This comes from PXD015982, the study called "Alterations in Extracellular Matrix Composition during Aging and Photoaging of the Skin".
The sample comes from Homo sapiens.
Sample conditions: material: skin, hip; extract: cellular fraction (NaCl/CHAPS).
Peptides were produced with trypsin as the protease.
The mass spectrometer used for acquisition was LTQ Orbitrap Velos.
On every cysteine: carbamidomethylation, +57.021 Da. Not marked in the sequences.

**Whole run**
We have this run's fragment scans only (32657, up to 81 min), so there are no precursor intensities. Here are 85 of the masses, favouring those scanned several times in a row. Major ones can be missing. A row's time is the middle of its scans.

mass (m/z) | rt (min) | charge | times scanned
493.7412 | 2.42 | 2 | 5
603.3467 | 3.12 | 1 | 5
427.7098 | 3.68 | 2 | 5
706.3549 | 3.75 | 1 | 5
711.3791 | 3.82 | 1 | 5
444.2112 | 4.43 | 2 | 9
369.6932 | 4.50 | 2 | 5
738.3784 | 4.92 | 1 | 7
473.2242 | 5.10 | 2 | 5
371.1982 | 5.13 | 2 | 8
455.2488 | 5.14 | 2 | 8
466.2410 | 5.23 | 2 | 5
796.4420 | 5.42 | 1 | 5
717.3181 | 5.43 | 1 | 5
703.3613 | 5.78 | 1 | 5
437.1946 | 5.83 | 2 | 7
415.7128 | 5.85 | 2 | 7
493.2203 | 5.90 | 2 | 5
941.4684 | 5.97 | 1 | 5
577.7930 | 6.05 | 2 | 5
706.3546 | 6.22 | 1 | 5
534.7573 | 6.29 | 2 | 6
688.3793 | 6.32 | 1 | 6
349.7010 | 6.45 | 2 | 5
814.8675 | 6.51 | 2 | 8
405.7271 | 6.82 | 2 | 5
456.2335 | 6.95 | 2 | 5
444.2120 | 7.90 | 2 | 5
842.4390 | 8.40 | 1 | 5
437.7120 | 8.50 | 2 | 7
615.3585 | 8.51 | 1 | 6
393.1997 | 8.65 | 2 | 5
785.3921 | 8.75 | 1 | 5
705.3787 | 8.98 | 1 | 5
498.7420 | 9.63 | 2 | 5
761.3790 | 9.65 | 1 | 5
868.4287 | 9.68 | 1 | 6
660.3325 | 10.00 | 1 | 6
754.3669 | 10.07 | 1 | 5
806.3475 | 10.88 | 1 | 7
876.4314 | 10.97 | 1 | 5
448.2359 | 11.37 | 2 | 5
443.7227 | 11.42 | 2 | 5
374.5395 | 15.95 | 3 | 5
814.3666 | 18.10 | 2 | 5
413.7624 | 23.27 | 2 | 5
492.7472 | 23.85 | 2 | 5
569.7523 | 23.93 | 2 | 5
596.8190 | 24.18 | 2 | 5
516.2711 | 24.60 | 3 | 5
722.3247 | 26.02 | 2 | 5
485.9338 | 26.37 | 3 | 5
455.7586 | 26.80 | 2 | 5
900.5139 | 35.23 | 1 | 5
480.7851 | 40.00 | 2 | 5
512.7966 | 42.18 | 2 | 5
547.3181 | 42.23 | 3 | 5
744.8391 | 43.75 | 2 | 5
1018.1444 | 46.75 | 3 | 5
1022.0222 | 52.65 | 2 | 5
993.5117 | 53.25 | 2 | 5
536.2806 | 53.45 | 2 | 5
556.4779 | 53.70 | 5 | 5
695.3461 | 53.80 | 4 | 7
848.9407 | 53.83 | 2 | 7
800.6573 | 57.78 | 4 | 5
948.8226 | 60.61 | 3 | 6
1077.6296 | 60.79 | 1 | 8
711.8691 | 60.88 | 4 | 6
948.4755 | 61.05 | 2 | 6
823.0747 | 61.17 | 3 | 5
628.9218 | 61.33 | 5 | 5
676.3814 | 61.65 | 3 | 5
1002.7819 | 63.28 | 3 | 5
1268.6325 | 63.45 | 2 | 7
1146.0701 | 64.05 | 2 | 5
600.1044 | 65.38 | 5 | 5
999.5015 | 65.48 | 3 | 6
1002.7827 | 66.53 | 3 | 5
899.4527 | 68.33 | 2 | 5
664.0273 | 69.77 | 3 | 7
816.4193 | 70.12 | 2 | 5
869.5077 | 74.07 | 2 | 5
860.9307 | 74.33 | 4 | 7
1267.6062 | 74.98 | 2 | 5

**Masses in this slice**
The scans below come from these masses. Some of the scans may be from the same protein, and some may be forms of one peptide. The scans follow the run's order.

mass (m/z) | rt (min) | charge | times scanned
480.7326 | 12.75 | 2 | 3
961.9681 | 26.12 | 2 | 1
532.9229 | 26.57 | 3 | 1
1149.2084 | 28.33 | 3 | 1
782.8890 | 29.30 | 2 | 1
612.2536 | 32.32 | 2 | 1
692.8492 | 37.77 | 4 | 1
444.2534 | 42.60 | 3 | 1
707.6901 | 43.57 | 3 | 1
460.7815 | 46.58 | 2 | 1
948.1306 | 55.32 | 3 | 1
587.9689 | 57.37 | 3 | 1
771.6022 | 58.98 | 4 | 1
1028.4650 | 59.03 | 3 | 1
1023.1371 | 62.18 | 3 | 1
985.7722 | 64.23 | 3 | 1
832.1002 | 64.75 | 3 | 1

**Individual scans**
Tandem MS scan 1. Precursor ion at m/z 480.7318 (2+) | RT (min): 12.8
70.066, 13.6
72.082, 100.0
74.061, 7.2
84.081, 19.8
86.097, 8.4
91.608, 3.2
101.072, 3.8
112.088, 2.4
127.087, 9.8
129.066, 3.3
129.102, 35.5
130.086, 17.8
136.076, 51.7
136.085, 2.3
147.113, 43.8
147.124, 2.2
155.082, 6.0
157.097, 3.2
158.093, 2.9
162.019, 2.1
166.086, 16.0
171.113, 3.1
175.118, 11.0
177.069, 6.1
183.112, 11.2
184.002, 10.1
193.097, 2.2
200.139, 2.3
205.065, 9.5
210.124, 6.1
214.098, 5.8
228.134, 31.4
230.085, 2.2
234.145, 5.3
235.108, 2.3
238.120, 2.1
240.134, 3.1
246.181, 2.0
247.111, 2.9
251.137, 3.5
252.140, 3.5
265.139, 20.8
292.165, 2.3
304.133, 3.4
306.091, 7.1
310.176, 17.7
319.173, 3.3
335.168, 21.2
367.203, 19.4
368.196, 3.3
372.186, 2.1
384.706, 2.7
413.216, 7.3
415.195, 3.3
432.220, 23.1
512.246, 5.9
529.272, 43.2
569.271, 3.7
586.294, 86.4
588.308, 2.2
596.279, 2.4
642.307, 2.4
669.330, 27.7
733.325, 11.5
Top candidate: AGVM[Oxidation]GPP[Oxidation]GSR - likely, 75%
Protein: Collagen alpha-2(I) chain (COL1A2, P08123), if the peptide is right
Ions assigned: immonium P = 70.066 | immonium V = 72.082 | a(2) = 101.072 | immonium R-NH3 = 112.088 | internal-GP-CO = 127.087 | b(2) = 129.066 | internal-GV-CO = 129.102 | internal-GP = 155.082 | internal-GV = 157.097 | y(1)-NH3 = 158.093 | y(1) = 175.118 | internal-M[Oxidation]G-CO = 177.069 | a(3) = 200.139 | internal-M[Oxidation]G = 205.065 | b(3)-H2O = 210.124 | b(3) = 228.134 | internal-VM[Oxidation] = 247.111 | y(5)++ = 265.139 | internal-GVM[Oxidation] = 304.133 | y(3) = 319.173 | b(5)-CH4SO = 368.196 | y(4)-NH3 = 415.195 | y(4) = 432.220 | y(5)-NH3 = 512.246 | y(5) = 529.272 | y(6)-NH3 = 569.271 | y(6) = 586.294 | y(7)-CH4SO = 669.330 | y(7) = 733.325

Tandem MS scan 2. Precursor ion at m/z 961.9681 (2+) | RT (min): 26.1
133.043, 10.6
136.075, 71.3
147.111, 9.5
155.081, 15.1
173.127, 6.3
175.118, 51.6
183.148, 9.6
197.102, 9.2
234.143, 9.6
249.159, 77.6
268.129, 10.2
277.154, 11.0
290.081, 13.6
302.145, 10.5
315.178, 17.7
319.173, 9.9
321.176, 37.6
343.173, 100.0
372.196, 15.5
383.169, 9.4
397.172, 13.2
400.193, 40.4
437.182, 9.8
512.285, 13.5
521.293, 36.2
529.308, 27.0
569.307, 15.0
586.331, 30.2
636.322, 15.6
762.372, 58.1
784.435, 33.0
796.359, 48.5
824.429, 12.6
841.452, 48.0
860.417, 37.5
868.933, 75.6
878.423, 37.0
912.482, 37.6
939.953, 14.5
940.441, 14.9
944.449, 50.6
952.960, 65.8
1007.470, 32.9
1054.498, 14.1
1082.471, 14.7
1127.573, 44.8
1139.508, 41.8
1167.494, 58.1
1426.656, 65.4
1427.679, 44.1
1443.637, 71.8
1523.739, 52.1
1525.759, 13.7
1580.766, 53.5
Top candidate: GERGPP[Oxidation]GESGAAGPTGPIGSR - likely, 70%
Protein: Collagen alpha-2(I) chain (COL1A2, P08123), if the peptide is right
Ions assigned: internal-GP = 155.081 | y(1) = 175.118 | internal-GPP[Oxidation] = 268.129 | y(3)-NH3 = 302.145 | a(3) = 315.178 | y(3) = 319.173 | b(3) = 343.173 | a(4) = 372.196 | b(4)-NH3 = 383.169 | internal-PP[Oxidation]GE = 397.172 | b(4) = 400.193 | y(5)-NH3 = 512.285 | y(5) = 529.308 | y(6)-NH3 = 569.307 | y(6) = 586.331 | y(17)++ = 762.372 | y(8) = 784.435 | b(8) = 796.359 | y(9)-NH3 = 824.429 | y(9) = 841.452 | y(19)-NH3++ = 860.417 | y(19)++ = 868.933 | y(10) = 912.482 | prec-H2O++ = 952.960 | b(12) = 1082.471 | y(13) = 1127.573 | b(13) = 1139.508 | y(17) = 1523.739 | y(18) = 1580.766

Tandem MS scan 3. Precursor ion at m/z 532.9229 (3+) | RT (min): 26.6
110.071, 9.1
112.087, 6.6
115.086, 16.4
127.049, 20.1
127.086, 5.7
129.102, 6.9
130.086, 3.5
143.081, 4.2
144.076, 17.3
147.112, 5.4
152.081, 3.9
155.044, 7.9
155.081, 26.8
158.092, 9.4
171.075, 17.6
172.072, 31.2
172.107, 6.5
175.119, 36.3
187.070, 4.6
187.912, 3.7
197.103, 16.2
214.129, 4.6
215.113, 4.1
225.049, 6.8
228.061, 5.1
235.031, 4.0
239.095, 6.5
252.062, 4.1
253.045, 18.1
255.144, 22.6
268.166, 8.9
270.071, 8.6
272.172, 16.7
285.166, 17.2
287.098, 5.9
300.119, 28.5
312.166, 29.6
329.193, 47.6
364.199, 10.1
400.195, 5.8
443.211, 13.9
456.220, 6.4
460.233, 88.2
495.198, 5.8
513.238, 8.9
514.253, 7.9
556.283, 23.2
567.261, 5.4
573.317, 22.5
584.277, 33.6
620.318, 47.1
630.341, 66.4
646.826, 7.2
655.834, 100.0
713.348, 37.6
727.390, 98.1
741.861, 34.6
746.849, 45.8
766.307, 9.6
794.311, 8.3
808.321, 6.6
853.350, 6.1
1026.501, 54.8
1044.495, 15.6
Top candidate: NGDAGRP[Oxidation]GEPGLMGPR - confident, 99%
Protein: Collagen alpha-2(I) chain (COL1A2, P08123)
Ions assigned: immonium R-NH3 = 112.087 | internal-PG-CO = 127.086 | internal-P[Oxidation]G-CO = 143.081 | a(2) = 144.076 | b(2)-NH3 = 155.044 | internal-PG = 155.081 | y(1)-NH3 = 158.092 | internal-P[Oxidation]G = 171.075 | b(2) = 172.072 | y(1) = 175.119 | internal-DA = 187.070 | internal-GR = 214.129 | y(2)-NH3 = 255.144 | internal-PGL = 268.166 | b(3)-NH3 = 270.071 | y(2) = 272.172 | internal-AGR = 285.166 | b(3) = 287.098 | internal-P[Oxidation]GE = 300.119 | y(3)-NH3 = 312.166 | y(3) = 329.193 | y(7)++ = 364.199 | internal-DAGR = 400.195 | y(4)-NH3 = 443.211 | internal-RP[Oxidation]GE = 456.220 | y(4) = 460.233 | y(5) = 573.317 | y(12)++ = 620.318 | y(6) = 630.341 | y(13)-H2O++ = 646.826 | y(13)++ = 655.834 | y(14)++ = 713.348 | y(7) = 727.390 | y(15)++ = 741.861 | b(9)-NH3 = 853.350 | y(10) = 1026.501

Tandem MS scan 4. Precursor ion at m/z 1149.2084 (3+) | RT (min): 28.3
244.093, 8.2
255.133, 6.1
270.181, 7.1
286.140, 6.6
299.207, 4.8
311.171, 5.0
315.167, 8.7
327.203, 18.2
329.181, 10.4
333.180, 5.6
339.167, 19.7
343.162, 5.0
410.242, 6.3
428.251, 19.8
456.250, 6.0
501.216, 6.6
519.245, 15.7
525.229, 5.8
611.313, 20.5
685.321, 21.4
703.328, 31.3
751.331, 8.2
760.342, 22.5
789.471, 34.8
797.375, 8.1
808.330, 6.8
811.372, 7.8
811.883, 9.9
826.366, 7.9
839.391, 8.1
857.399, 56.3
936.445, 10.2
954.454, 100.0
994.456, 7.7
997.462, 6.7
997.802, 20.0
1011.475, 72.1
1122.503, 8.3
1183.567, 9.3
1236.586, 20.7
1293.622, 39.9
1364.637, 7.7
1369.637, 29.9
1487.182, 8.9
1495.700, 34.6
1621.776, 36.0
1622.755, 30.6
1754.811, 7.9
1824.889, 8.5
Top candidate: not identified

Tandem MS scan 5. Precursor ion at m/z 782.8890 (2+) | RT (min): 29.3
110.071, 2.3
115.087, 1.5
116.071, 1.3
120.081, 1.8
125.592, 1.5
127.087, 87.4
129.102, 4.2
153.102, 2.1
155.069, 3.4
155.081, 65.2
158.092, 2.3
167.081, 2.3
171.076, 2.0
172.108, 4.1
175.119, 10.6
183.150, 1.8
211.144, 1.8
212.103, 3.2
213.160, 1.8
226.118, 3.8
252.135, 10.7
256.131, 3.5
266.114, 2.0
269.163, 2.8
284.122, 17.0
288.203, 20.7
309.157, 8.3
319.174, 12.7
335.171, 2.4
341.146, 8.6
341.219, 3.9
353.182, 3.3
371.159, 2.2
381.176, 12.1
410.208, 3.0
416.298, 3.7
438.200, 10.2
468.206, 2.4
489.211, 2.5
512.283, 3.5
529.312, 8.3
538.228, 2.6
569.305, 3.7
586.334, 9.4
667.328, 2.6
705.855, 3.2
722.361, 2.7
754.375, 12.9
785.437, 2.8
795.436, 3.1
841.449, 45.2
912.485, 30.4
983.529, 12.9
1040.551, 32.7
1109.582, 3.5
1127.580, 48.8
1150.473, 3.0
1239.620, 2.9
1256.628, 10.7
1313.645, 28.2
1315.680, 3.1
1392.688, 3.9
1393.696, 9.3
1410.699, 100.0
Top candidate: GPPGESGAAGPTGPIGSR - confident, 99%
Protein: Collagen alpha-2(I) chain (COL1A2, P08123)
Ions assigned: a(2) = 127.087 | b(2) = 155.081 | y(1)-NH3 = 158.092 | y(1) = 175.119 | internal-PI-CO = 183.150 | internal-PI = 211.144 | internal-AGP = 226.118 | b(3) = 252.135 | internal-GPT = 256.131 | internal-PGE-H2O = 266.114 | internal-PGE = 284.122 | b(4) = 309.157 | y(3) = 319.174 | internal-PTGP = 353.182 | internal-PGES = 371.159 | internal-PPGE = 381.176 | b(5) = 438.200 | internal-PPGES = 468.206 | y(5)-NH3 = 512.283 | y(5) = 529.312 | y(6)-NH3 = 569.305 | y(6) = 586.334 | y(16)++ = 705.855 | y(17)++ = 754.375 | y(9) = 841.449 | y(10) = 912.485 | y(11) = 983.529 | y(12) = 1040.551 | y(13)-H2O = 1109.582 | y(13) = 1127.580 | y(14) = 1256.628 | y(15) = 1313.645 | y(16)-H2O = 1392.688 | y(16) = 1410.699

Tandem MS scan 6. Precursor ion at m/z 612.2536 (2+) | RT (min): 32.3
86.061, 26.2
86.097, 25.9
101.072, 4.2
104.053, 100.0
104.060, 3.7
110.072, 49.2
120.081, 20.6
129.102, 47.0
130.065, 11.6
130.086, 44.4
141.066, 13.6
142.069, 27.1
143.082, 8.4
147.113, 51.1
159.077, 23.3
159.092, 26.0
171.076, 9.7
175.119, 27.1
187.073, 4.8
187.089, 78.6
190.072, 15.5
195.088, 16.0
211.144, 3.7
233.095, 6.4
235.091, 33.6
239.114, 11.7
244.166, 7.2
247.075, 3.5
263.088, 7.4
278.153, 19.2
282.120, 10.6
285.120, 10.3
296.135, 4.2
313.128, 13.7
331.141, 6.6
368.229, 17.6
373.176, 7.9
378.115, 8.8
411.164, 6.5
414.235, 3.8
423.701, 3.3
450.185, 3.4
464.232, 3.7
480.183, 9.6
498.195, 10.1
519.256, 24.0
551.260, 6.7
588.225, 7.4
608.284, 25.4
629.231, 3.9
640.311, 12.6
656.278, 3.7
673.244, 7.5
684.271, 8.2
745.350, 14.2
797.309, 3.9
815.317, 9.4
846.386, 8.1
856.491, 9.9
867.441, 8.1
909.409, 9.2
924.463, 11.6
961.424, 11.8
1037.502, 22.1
Top candidate: MMDTHGSWMK - confident, 99%
Protein: Olfactomedin-like protein 1 (OLFML1, Q6UWY5)
Ions assigned: immonium M = 104.053 | immonium H = 110.072 | y(1)-H2O = 129.102 | y(1)-NH3 = 130.086 | y(1) = 147.113 | immonium W = 159.092 | internal-HG = 195.088 | a(2) = 235.091 | internal-TH = 239.114 | internal-MD = 247.075 | b(2) = 263.088 | y(2) = 278.153 | internal-HGS = 282.120 | y(5)-NH3++ = 296.135 | internal-GSW-H2O = 313.128 | internal-GSW = 331.141 | y(6)++ = 373.176 | b(3) = 378.115 | internal-DTHG = 411.164 | y(7)++ = 423.701 | y(3) = 464.232 | y(4) = 551.260 | y(5) = 608.284 | b(6) = 673.244 | y(6) = 745.350 | y(7) = 846.386 | y(8) = 961.424

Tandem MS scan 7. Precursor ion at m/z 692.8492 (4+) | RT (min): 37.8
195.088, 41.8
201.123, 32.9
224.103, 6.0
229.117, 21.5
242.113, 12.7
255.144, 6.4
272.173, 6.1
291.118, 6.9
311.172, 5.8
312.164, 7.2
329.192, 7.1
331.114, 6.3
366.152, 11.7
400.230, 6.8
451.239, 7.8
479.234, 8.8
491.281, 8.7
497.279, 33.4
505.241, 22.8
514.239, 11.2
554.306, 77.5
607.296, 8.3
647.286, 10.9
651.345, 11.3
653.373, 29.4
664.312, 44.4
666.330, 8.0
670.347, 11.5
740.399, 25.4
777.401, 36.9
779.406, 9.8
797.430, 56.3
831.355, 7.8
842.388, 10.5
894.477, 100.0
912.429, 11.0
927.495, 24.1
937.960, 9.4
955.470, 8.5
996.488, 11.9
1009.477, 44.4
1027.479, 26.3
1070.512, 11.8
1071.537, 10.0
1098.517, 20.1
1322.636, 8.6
Top candidate: GHNGLQGLPGIAGHHGDQGAPGSVGPAGPR - confident, 99%
Protein: Collagen alpha-2(I) chain (COL1A2, P08123)
Ions assigned: b(2) = 195.088 | internal-PGS-H2O = 224.103 | internal-PGS = 242.113 | y(2)-NH3 = 255.144 | y(2) = 272.173 | b(3)-H2O = 291.118 | y(3)-NH3 = 312.164 | y(3) = 329.192 | b(4) = 366.152 | y(4) = 400.230 | a(5) = 451.239 | b(5) = 479.234 | y(5) = 497.279 | y(6) = 554.306 | b(6) = 607.296 | b(7)-NH3 = 647.286 | y(7) = 653.373 | b(7) = 664.312 | y(8) = 740.399 | b(8) = 777.401 | y(9)-H2O = 779.406 | y(9) = 797.430 | y(10) = 894.477 | b(20)++ = 937.960 | y(22)++ = 996.488 | y(15) = 1322.636

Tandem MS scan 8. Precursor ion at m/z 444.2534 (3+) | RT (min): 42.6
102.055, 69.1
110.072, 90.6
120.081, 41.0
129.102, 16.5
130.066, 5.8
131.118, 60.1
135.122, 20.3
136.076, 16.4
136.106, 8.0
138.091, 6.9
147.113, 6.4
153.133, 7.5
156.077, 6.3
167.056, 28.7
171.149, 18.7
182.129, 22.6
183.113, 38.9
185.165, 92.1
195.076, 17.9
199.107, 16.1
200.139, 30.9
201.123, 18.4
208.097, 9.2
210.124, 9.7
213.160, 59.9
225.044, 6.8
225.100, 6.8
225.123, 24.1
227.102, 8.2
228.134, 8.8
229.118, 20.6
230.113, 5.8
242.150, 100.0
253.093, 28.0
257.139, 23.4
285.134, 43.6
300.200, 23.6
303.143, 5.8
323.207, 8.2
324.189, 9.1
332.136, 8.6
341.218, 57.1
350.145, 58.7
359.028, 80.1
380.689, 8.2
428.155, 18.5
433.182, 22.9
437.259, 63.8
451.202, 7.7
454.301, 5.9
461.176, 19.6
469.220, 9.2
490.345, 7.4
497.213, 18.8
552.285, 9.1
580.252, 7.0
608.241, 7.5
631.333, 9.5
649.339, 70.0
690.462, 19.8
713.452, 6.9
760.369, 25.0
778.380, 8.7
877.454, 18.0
Top candidate: IQVLVEPDHFK[Label:13C(6)] - confident, 99%
Protein: Galectin-3 (LGALS3, P17931)
Ions assigned: immonium E = 102.055 | immonium H = 110.072 | immonium F = 120.081 | y(1)-H2O = 135.122 | y(1)-NH3 = 136.106 | y(1) = 153.133 | b(2)-NH3 = 225.123 | b(2) = 242.150 | y(2) = 300.200 | b(3)-H2O = 323.207 | b(3)-NH3 = 324.189 | b(3) = 341.218 | internal-PDH = 350.145 | y(6)-H2O++ = 380.689 | y(3) = 437.259 | b(4) = 454.301 | internal-PDHF = 497.213 | y(4) = 552.285 | y(5)-H2O = 631.333 | y(5) = 649.339 | y(6)-H2O = 760.369 | y(6) = 778.380 | y(7) = 877.454

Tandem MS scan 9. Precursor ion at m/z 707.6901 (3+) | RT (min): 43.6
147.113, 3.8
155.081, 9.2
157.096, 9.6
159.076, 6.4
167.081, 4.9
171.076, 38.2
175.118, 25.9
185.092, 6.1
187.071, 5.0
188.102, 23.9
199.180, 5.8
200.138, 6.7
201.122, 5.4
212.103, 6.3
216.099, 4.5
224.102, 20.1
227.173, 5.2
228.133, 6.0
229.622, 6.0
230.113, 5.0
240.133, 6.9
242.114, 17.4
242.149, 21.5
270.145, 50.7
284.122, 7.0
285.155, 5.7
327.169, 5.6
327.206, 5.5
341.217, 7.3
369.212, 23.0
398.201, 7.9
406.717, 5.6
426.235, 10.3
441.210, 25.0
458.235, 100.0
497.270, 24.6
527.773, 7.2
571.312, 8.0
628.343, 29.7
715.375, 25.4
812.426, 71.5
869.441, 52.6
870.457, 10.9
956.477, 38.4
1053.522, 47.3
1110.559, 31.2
Top candidate: no reliable match

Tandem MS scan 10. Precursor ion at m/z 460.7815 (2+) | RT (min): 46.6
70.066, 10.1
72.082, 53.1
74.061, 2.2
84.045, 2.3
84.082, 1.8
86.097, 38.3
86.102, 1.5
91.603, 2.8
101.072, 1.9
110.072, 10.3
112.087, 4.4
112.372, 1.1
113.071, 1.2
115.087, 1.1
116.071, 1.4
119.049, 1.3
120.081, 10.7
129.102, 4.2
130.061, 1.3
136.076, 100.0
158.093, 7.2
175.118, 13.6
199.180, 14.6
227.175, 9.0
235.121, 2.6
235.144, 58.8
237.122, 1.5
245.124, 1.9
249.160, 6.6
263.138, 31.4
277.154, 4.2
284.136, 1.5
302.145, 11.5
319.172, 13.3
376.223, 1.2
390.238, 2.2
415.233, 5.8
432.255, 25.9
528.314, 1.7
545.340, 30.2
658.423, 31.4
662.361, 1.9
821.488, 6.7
Top candidate: VYLLIGSR - confident, 99%
Protein: Olfactomedin-like protein 1 (OLFML1, Q6UWY5)
Ions assigned: immonium V = 72.082 | immonium L/I = 86.097 | immonium R-NH3 = 112.087 | immonium Y = 136.076 | y(1)-NH3 = 158.093 | y(1) = 175.118 | internal-LL-CO = 199.180 | internal-LL = 227.175 | a(2) = 235.144 | internal-YL-CO = 249.160 | b(2) = 263.138 | internal-YL = 277.154 | y(3)-NH3 = 302.145 | y(3) = 319.172 | b(3) = 376.223 | internal-YLL = 390.238 | y(4)-NH3 = 415.233 | y(4) = 432.255 | y(5)-NH3 = 528.314 | y(5) = 545.340 | y(6) = 658.423 | y(7) = 821.488

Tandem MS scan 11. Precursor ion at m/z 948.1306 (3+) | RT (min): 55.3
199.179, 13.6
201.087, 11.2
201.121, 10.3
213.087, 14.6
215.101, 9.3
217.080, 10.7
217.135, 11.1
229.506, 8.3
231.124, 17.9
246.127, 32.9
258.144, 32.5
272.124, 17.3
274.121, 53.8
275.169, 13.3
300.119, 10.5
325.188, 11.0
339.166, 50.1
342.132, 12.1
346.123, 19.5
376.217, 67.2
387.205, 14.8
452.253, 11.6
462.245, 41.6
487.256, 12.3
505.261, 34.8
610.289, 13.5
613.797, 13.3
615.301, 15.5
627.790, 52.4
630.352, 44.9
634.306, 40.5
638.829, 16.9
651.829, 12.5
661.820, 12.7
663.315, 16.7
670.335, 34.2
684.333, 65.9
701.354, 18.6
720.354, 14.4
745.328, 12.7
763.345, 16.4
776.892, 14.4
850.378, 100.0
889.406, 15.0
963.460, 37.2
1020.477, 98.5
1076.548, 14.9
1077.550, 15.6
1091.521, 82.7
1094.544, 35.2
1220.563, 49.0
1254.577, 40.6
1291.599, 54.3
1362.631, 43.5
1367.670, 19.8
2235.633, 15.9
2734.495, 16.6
Top candidate: VDKHPDSTTLCLIAAEAGLSEEETQK - confident, 99%
Protein: Homeodomain-only protein (HOPX, Q9BPY8)
Ions assigned: internal-AE = 201.087 | internal-LS = 201.121 | internal-PD = 213.087 | b(2) = 215.101 | internal-SE = 217.080 | internal-LC-CO = 246.127 | y(2)-NH3 = 258.144 | internal-AAE = 272.124 | internal-LC = 274.121 | y(2) = 275.169 | internal-PDS = 300.119 | b(3)-H2O = 325.188 | internal-SEE = 346.123 | y(3) = 376.217 | internal-LCL = 387.205 | b(4)-H2O = 462.245 | y(4)-H2O = 487.256 | y(4) = 505.261 | internal-PDSTTL = 615.301 | b(11)++ = 627.790 | y(5) = 634.306 | b(12)++ = 684.333 | y(6)-H2O = 745.328 | y(6) = 763.345 | y(7) = 850.378 | y(8) = 963.460 | y(9) = 1020.477 | b(10)-H2O = 1076.548 | b(10)-H2O isotope = 1077.550 | y(10) = 1091.521 | b(10) = 1094.544 | y(11) = 1220.563 | b(11) = 1254.577 | y(12) = 1291.599 | y(13) = 1362.631 | b(12) = 1367.670

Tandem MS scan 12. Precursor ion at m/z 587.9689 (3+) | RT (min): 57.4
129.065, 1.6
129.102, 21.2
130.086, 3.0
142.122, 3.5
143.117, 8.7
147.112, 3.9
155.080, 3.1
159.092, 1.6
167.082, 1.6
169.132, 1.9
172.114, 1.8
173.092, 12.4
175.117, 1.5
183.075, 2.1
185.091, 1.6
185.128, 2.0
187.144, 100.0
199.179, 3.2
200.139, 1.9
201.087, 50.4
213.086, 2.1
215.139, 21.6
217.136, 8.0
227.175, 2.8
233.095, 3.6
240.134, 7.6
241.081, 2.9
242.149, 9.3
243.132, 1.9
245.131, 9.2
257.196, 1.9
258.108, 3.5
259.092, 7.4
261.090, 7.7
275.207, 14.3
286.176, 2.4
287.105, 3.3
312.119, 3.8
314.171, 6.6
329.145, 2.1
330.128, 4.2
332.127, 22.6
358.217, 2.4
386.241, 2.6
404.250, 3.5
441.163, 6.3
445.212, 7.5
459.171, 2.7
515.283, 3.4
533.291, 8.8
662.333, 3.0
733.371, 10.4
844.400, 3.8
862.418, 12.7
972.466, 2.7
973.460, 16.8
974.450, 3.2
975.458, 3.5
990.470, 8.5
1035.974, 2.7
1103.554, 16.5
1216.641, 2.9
Top candidate: TLAEMLLQEAEEEKK - confident, 99%
Protein: Olfactomedin-like protein 1 (OLFML1, Q6UWY5)
Ions assigned: y(1)-H2O = 129.102 | y(1)-NH3 = 130.086 | y(1) = 147.112 | internal-AE-CO = 173.092 | internal-AE-H2O = 183.075 | internal-LA = 185.128 | a(2) = 187.144 | internal-LL-CO = 199.179 | internal-AE = 201.087 | b(2) = 215.139 | internal-ML-CO = 217.136 | internal-LL = 227.175 | internal-EM-CO = 233.095 | internal-EE-H2O = 241.081 | internal-LQ = 242.149 | internal-ML = 245.131 | y(2)-H2O = 257.196 | internal-QE = 258.108 | internal-EE = 259.092 | internal-EM = 261.090 | y(2) = 275.207 | b(3) = 286.176 | internal-EAE-H2O = 312.119 | internal-LAE = 314.171 | internal-QEA = 329.145 | internal-EAE = 330.128 | internal-AEM = 332.127 | internal-MLL = 358.217 | y(3)-H2O = 386.241 | y(3) = 404.250 | internal-LAEM = 445.212 | internal-EAEE = 459.171 | y(4)-H2O = 515.283 | y(4) = 533.291 | y(5) = 662.333 | y(6) = 733.371 | y(7)-H2O = 844.400 | y(7) = 862.418 | y(8)-H2O = 972.466 | y(8) = 990.470 | y(9) = 1103.554 | y(10) = 1216.641

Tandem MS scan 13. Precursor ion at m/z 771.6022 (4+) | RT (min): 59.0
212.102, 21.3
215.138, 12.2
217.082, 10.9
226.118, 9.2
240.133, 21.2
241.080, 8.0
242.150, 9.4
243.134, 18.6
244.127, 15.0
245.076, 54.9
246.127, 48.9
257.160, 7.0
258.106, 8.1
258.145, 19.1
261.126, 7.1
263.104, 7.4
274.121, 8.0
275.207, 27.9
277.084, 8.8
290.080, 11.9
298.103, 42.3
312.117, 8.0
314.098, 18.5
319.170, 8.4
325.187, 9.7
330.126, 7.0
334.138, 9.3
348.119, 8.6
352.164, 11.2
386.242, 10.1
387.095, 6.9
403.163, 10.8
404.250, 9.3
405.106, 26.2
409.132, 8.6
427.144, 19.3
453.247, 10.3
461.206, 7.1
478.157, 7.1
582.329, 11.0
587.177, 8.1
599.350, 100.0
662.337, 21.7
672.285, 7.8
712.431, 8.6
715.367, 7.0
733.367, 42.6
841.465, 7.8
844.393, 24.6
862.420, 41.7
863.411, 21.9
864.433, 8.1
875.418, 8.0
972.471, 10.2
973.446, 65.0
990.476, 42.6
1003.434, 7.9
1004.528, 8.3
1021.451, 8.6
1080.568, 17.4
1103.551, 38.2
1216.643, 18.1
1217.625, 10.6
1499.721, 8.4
Against scan 12, this peptide measures about 1321.49 Da heavier. The peaks in common include that scan's y(2), y(3), y(5), y(6), y(7), y(8), y(9) and y(10).
Top candidate: EADECIESEDKTLAEM[Oxidation]LLQEAEEEKK - probable, 90%
Protein: Olfactomedin-like protein 1 (OLFML1, Q6UWY5)
Ions assigned: y(4)-H2O++ = 258.145 | y(2) = 275.207 | b(3)-H2O = 298.103 | y(3)-H2O = 386.242 | internal-DEC-H2O = 387.095 | internal-ECI = 403.163 | y(3) = 404.250 | internal-DEC = 405.106 | b(4)-H2O = 427.144 | internal-LAEM[Oxidation] = 461.206 | b(5)-H2O = 587.177 | y(5) = 662.337 | y(6)-H2O = 715.367 | y(6) = 733.367 | y(7)-H2O = 844.393 | y(7) = 862.420 | y(8)-H2O = 972.471 | y(8)-NH3 = 973.446 | y(8) = 990.476 | y(9) = 1103.551 | y(10) = 1216.643

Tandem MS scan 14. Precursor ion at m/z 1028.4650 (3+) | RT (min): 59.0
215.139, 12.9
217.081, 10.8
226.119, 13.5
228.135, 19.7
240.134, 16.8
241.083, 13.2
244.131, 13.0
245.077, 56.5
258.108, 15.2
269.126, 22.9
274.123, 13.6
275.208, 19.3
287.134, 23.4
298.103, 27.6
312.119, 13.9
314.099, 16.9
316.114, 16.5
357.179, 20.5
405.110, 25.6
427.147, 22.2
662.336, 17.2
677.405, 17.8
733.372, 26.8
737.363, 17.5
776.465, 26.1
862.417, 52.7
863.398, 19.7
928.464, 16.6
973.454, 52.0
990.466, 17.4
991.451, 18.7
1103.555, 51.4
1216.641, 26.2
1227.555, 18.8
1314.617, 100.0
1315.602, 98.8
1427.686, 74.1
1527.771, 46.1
Same neutral mass as scan 13, at another charge and at about the same time. Shared peaks include scan 13's y(2), y(5), y(6), y(7), y(8), y(9) and y(10).
Top candidate: EADECIESEDKTLAEM[Oxidation]LLQEAEEEKK - probable, 90%
Protein: Olfactomedin-like protein 1 (OLFML1, Q6UWY5)
Ions assigned: y(2) = 275.208 | b(3)-H2O = 298.103 | b(3) = 316.114 | internal-DEC = 405.110 | b(4)-H2O = 427.147 | y(5) = 662.336 | y(6) = 733.372 | y(7) = 862.417 | y(8)-NH3 = 973.454 | y(8) = 990.466 | y(9) = 1103.555 | y(10) = 1216.641

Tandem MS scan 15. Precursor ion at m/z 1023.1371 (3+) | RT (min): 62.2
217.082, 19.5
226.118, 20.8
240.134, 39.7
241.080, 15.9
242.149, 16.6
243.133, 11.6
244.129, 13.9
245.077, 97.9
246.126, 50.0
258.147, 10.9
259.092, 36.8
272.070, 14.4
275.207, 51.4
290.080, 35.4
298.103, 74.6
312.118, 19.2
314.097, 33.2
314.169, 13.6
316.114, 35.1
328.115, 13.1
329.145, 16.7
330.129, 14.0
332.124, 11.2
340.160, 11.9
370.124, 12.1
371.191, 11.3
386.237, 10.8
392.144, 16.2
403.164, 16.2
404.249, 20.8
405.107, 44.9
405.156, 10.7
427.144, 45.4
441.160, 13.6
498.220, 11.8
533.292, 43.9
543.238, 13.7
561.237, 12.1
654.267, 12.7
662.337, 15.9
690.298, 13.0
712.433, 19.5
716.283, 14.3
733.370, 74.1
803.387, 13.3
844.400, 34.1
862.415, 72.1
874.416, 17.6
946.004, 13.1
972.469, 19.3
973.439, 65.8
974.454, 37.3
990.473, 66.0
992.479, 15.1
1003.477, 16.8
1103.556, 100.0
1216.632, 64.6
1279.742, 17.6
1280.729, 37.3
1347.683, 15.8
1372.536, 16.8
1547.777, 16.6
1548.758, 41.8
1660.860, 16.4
Against scan 14, the neutral mass is about 15.98 Da lighter. Shared peaks include scan 14's b(3), y(2), y(5), y(6), y(7), y(8), y(9) and y(10).
Top candidate: EADECIESEDKTLAEMLLQEAEEEKK - confident, 99%
Protein: Olfactomedin-like protein 1 (OLFML1, Q6UWY5)
Ions assigned: internal-ES = 217.082 | internal-EE-H2O = 241.080 | internal-LQ = 242.149 | internal-IE = 243.133 | internal-DK = 244.129 | internal-DE = 245.077 | y(4)-H2O++ = 258.147 | internal-EE = 259.092 | internal-EC-H2O = 272.070 | y(2) = 275.207 | internal-EC = 290.080 | b(3)-H2O = 298.103 | internal-EAE-H2O = 312.118 | internal-LAE = 314.169 | b(3) = 316.114 | internal-QEA = 329.145 | internal-EAE = 330.129 | internal-LQE = 371.191 | y(3)-H2O = 386.237 | internal-ECI = 403.164 | y(3) = 404.249 | internal-DEC = 405.107 | b(4)-H2O = 427.144 | y(4) = 533.292 | y(5) = 662.337 | y(6) = 733.370 | y(7)-H2O = 844.400 | y(7) = 862.415 | y(8)-H2O = 972.469 | y(8)-NH3 = 973.439 | y(8) = 990.473 | y(9) = 1103.556 | y(10) = 1216.632 | y(11) = 1347.683 | y(13) = 1547.777 | y(14) = 1660.860

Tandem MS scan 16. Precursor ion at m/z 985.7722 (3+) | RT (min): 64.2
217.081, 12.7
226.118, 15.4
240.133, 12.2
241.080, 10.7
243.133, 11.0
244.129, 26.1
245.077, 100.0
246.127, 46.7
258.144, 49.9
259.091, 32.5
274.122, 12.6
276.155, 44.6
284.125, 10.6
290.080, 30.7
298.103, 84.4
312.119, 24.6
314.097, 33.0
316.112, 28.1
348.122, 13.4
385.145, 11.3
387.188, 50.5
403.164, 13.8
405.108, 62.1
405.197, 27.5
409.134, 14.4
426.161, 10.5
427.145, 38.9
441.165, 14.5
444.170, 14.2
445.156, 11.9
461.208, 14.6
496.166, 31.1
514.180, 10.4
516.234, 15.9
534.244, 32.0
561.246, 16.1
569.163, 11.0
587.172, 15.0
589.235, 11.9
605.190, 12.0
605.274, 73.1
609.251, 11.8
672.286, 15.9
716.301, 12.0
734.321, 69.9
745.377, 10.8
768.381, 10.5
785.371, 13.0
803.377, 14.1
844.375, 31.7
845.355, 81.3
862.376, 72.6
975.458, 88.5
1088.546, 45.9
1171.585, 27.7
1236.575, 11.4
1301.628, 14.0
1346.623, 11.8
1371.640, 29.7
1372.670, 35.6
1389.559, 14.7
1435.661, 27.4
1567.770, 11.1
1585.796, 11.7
Relative to scan 14, this peptide measures about 128.08 Da lighter. Shared peaks include that scan's b(3). Shifted by that mass: that scan's y(5) to 534.244 (y(4) here), y(8) to 862.376 (y(7) here), y(9) to 975.458 (y(8) here), y(10) to 1088.546 (y(9) here).
Top candidate: EADECIESEDKTLAEM[Oxidation]LLQEAEEEK - confident, 99%
Protein: Olfactomedin-like protein 1 (OLFML1, Q6UWY5)
Ions assigned: internal-ES = 217.081 | internal-EE-H2O = 241.080 | internal-IE = 243.133 | internal-DK = 244.129 | internal-DE = 245.077 | internal-CI-CO = 246.127 | y(2)-H2O = 258.144 | internal-EE = 259.091 | internal-CI = 274.122 | y(2) = 276.155 | internal-EC = 290.080 | b(3)-H2O = 298.103 | b(3) = 316.112 | internal-AEM[Oxidation] = 348.122 | y(3)-H2O = 387.188 | internal-ECI = 403.164 | internal-DEC = 405.108 | y(3) = 405.197 | b(4)-H2O = 427.145 | b(4) = 445.156 | internal-LAEM[Oxidation] = 461.208 | y(4)-H2O = 516.234 | y(4) = 534.244 | b(5)-H2O = 587.172 | b(5) = 605.190 | y(5) = 605.274 | y(6)-H2O = 716.301 | y(6) = 734.321 | y(7)-H2O = 844.375 | y(7)-NH3 = 845.355 | y(7) = 862.376 | y(8) = 975.458 | y(9) = 1088.546 | y(10)-CH4SO = 1171.585 | y(11)-H2O = 1346.623 | b(12)-H2O = 1389.559 | y(12) = 1435.661 | y(14)-CH4SO = 1585.796

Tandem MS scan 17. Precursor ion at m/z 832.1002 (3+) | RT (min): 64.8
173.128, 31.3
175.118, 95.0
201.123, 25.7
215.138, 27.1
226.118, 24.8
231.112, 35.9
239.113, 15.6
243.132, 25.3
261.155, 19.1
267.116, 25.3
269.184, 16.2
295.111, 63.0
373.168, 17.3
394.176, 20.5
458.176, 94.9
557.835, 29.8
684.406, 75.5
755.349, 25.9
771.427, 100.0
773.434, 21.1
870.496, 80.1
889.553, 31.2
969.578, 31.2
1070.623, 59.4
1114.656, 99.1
Top candidate: M[Oxidation]FYIDPEKGDIVTVVSPALLDR - probable, 90%
Protein: Cadherin-13 (CDH13, P55290)
Ions assigned: internal-VT-CO = 173.128 | y(1) = 175.118 | internal-VT = 201.123 | b(2)-CH4SO = 231.112 | a(2) = 267.116 | b(2) = 295.111 | b(3)-CH4SO = 394.176 | b(3) = 458.176 | y(6) = 684.406 | y(7) = 771.427 | y(8) = 870.496 | y(9) = 969.578 | y(10) = 1070.623

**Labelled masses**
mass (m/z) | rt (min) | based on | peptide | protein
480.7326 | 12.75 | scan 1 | AGVM[Oxidation]GPP[Oxidation]GSR (uncertain) | COL1A2, if the peptide is right
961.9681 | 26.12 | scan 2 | GERGPP[Oxidation]GESGAAGPTGPIGSR (uncertain) | COL1A2, if the peptide is right
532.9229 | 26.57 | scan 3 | NGDAGRP[Oxidation]GEPGLMGPR | COL1A2
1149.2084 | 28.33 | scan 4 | not assigned | -
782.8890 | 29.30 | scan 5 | GPPGESGAAGPTGPIGSR | COL1A2
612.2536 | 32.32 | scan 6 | MMDTHGSWMK | OLFML1
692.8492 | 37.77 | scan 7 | GHNGLQGLPGIAGHHGDQGAPGSVGPAGPR | COL1A2
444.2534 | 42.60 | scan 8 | IQVLVEPDHFK[Label:13C(6)] | LGALS3
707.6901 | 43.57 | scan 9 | not assigned | -
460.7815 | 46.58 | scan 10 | VYLLIGSR | OLFML1
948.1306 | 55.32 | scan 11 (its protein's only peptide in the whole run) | VDKHPDSTTLCLIAAEAGLSEEETQK | HOPX (rests on one peptide)
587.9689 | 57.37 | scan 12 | TLAEMLLQEAEEEKK | OLFML1
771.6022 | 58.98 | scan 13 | EADECIESEDKTLAEM[Oxidation]LLQEAEEEKK | OLFML1
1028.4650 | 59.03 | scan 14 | EADECIESEDKTLAEM[Oxidation]LLQEAEEEKK | OLFML1
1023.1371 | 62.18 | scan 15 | EADECIESEDKTLAEMLLQEAEEEKK | OLFML1
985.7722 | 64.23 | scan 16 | EADECIESEDKTLAEM[Oxidation]LLQEAEEEK | OLFML1
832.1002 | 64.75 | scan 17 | M[Oxidation]FYIDPEKGDIVTVVSPALLDR | CDH13

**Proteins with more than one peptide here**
- Scans 3, 5 and 7: 3 peptides of Collagen alpha-2(I) chain (COL1A2, P08123). These scans cover residues 435-450, 592-609 and 1024-1053 of its 1366 residues. Scans 1 and 2 may belong here too.
- Scans 6, 10, 12, 13, 14, 15 and 16: 5 peptides of Olfactomedin-like protein 1 (OLFML1, Q6UWY5). These scans cover residues 107-132, 157-166 and 175-182 of its 402 residues.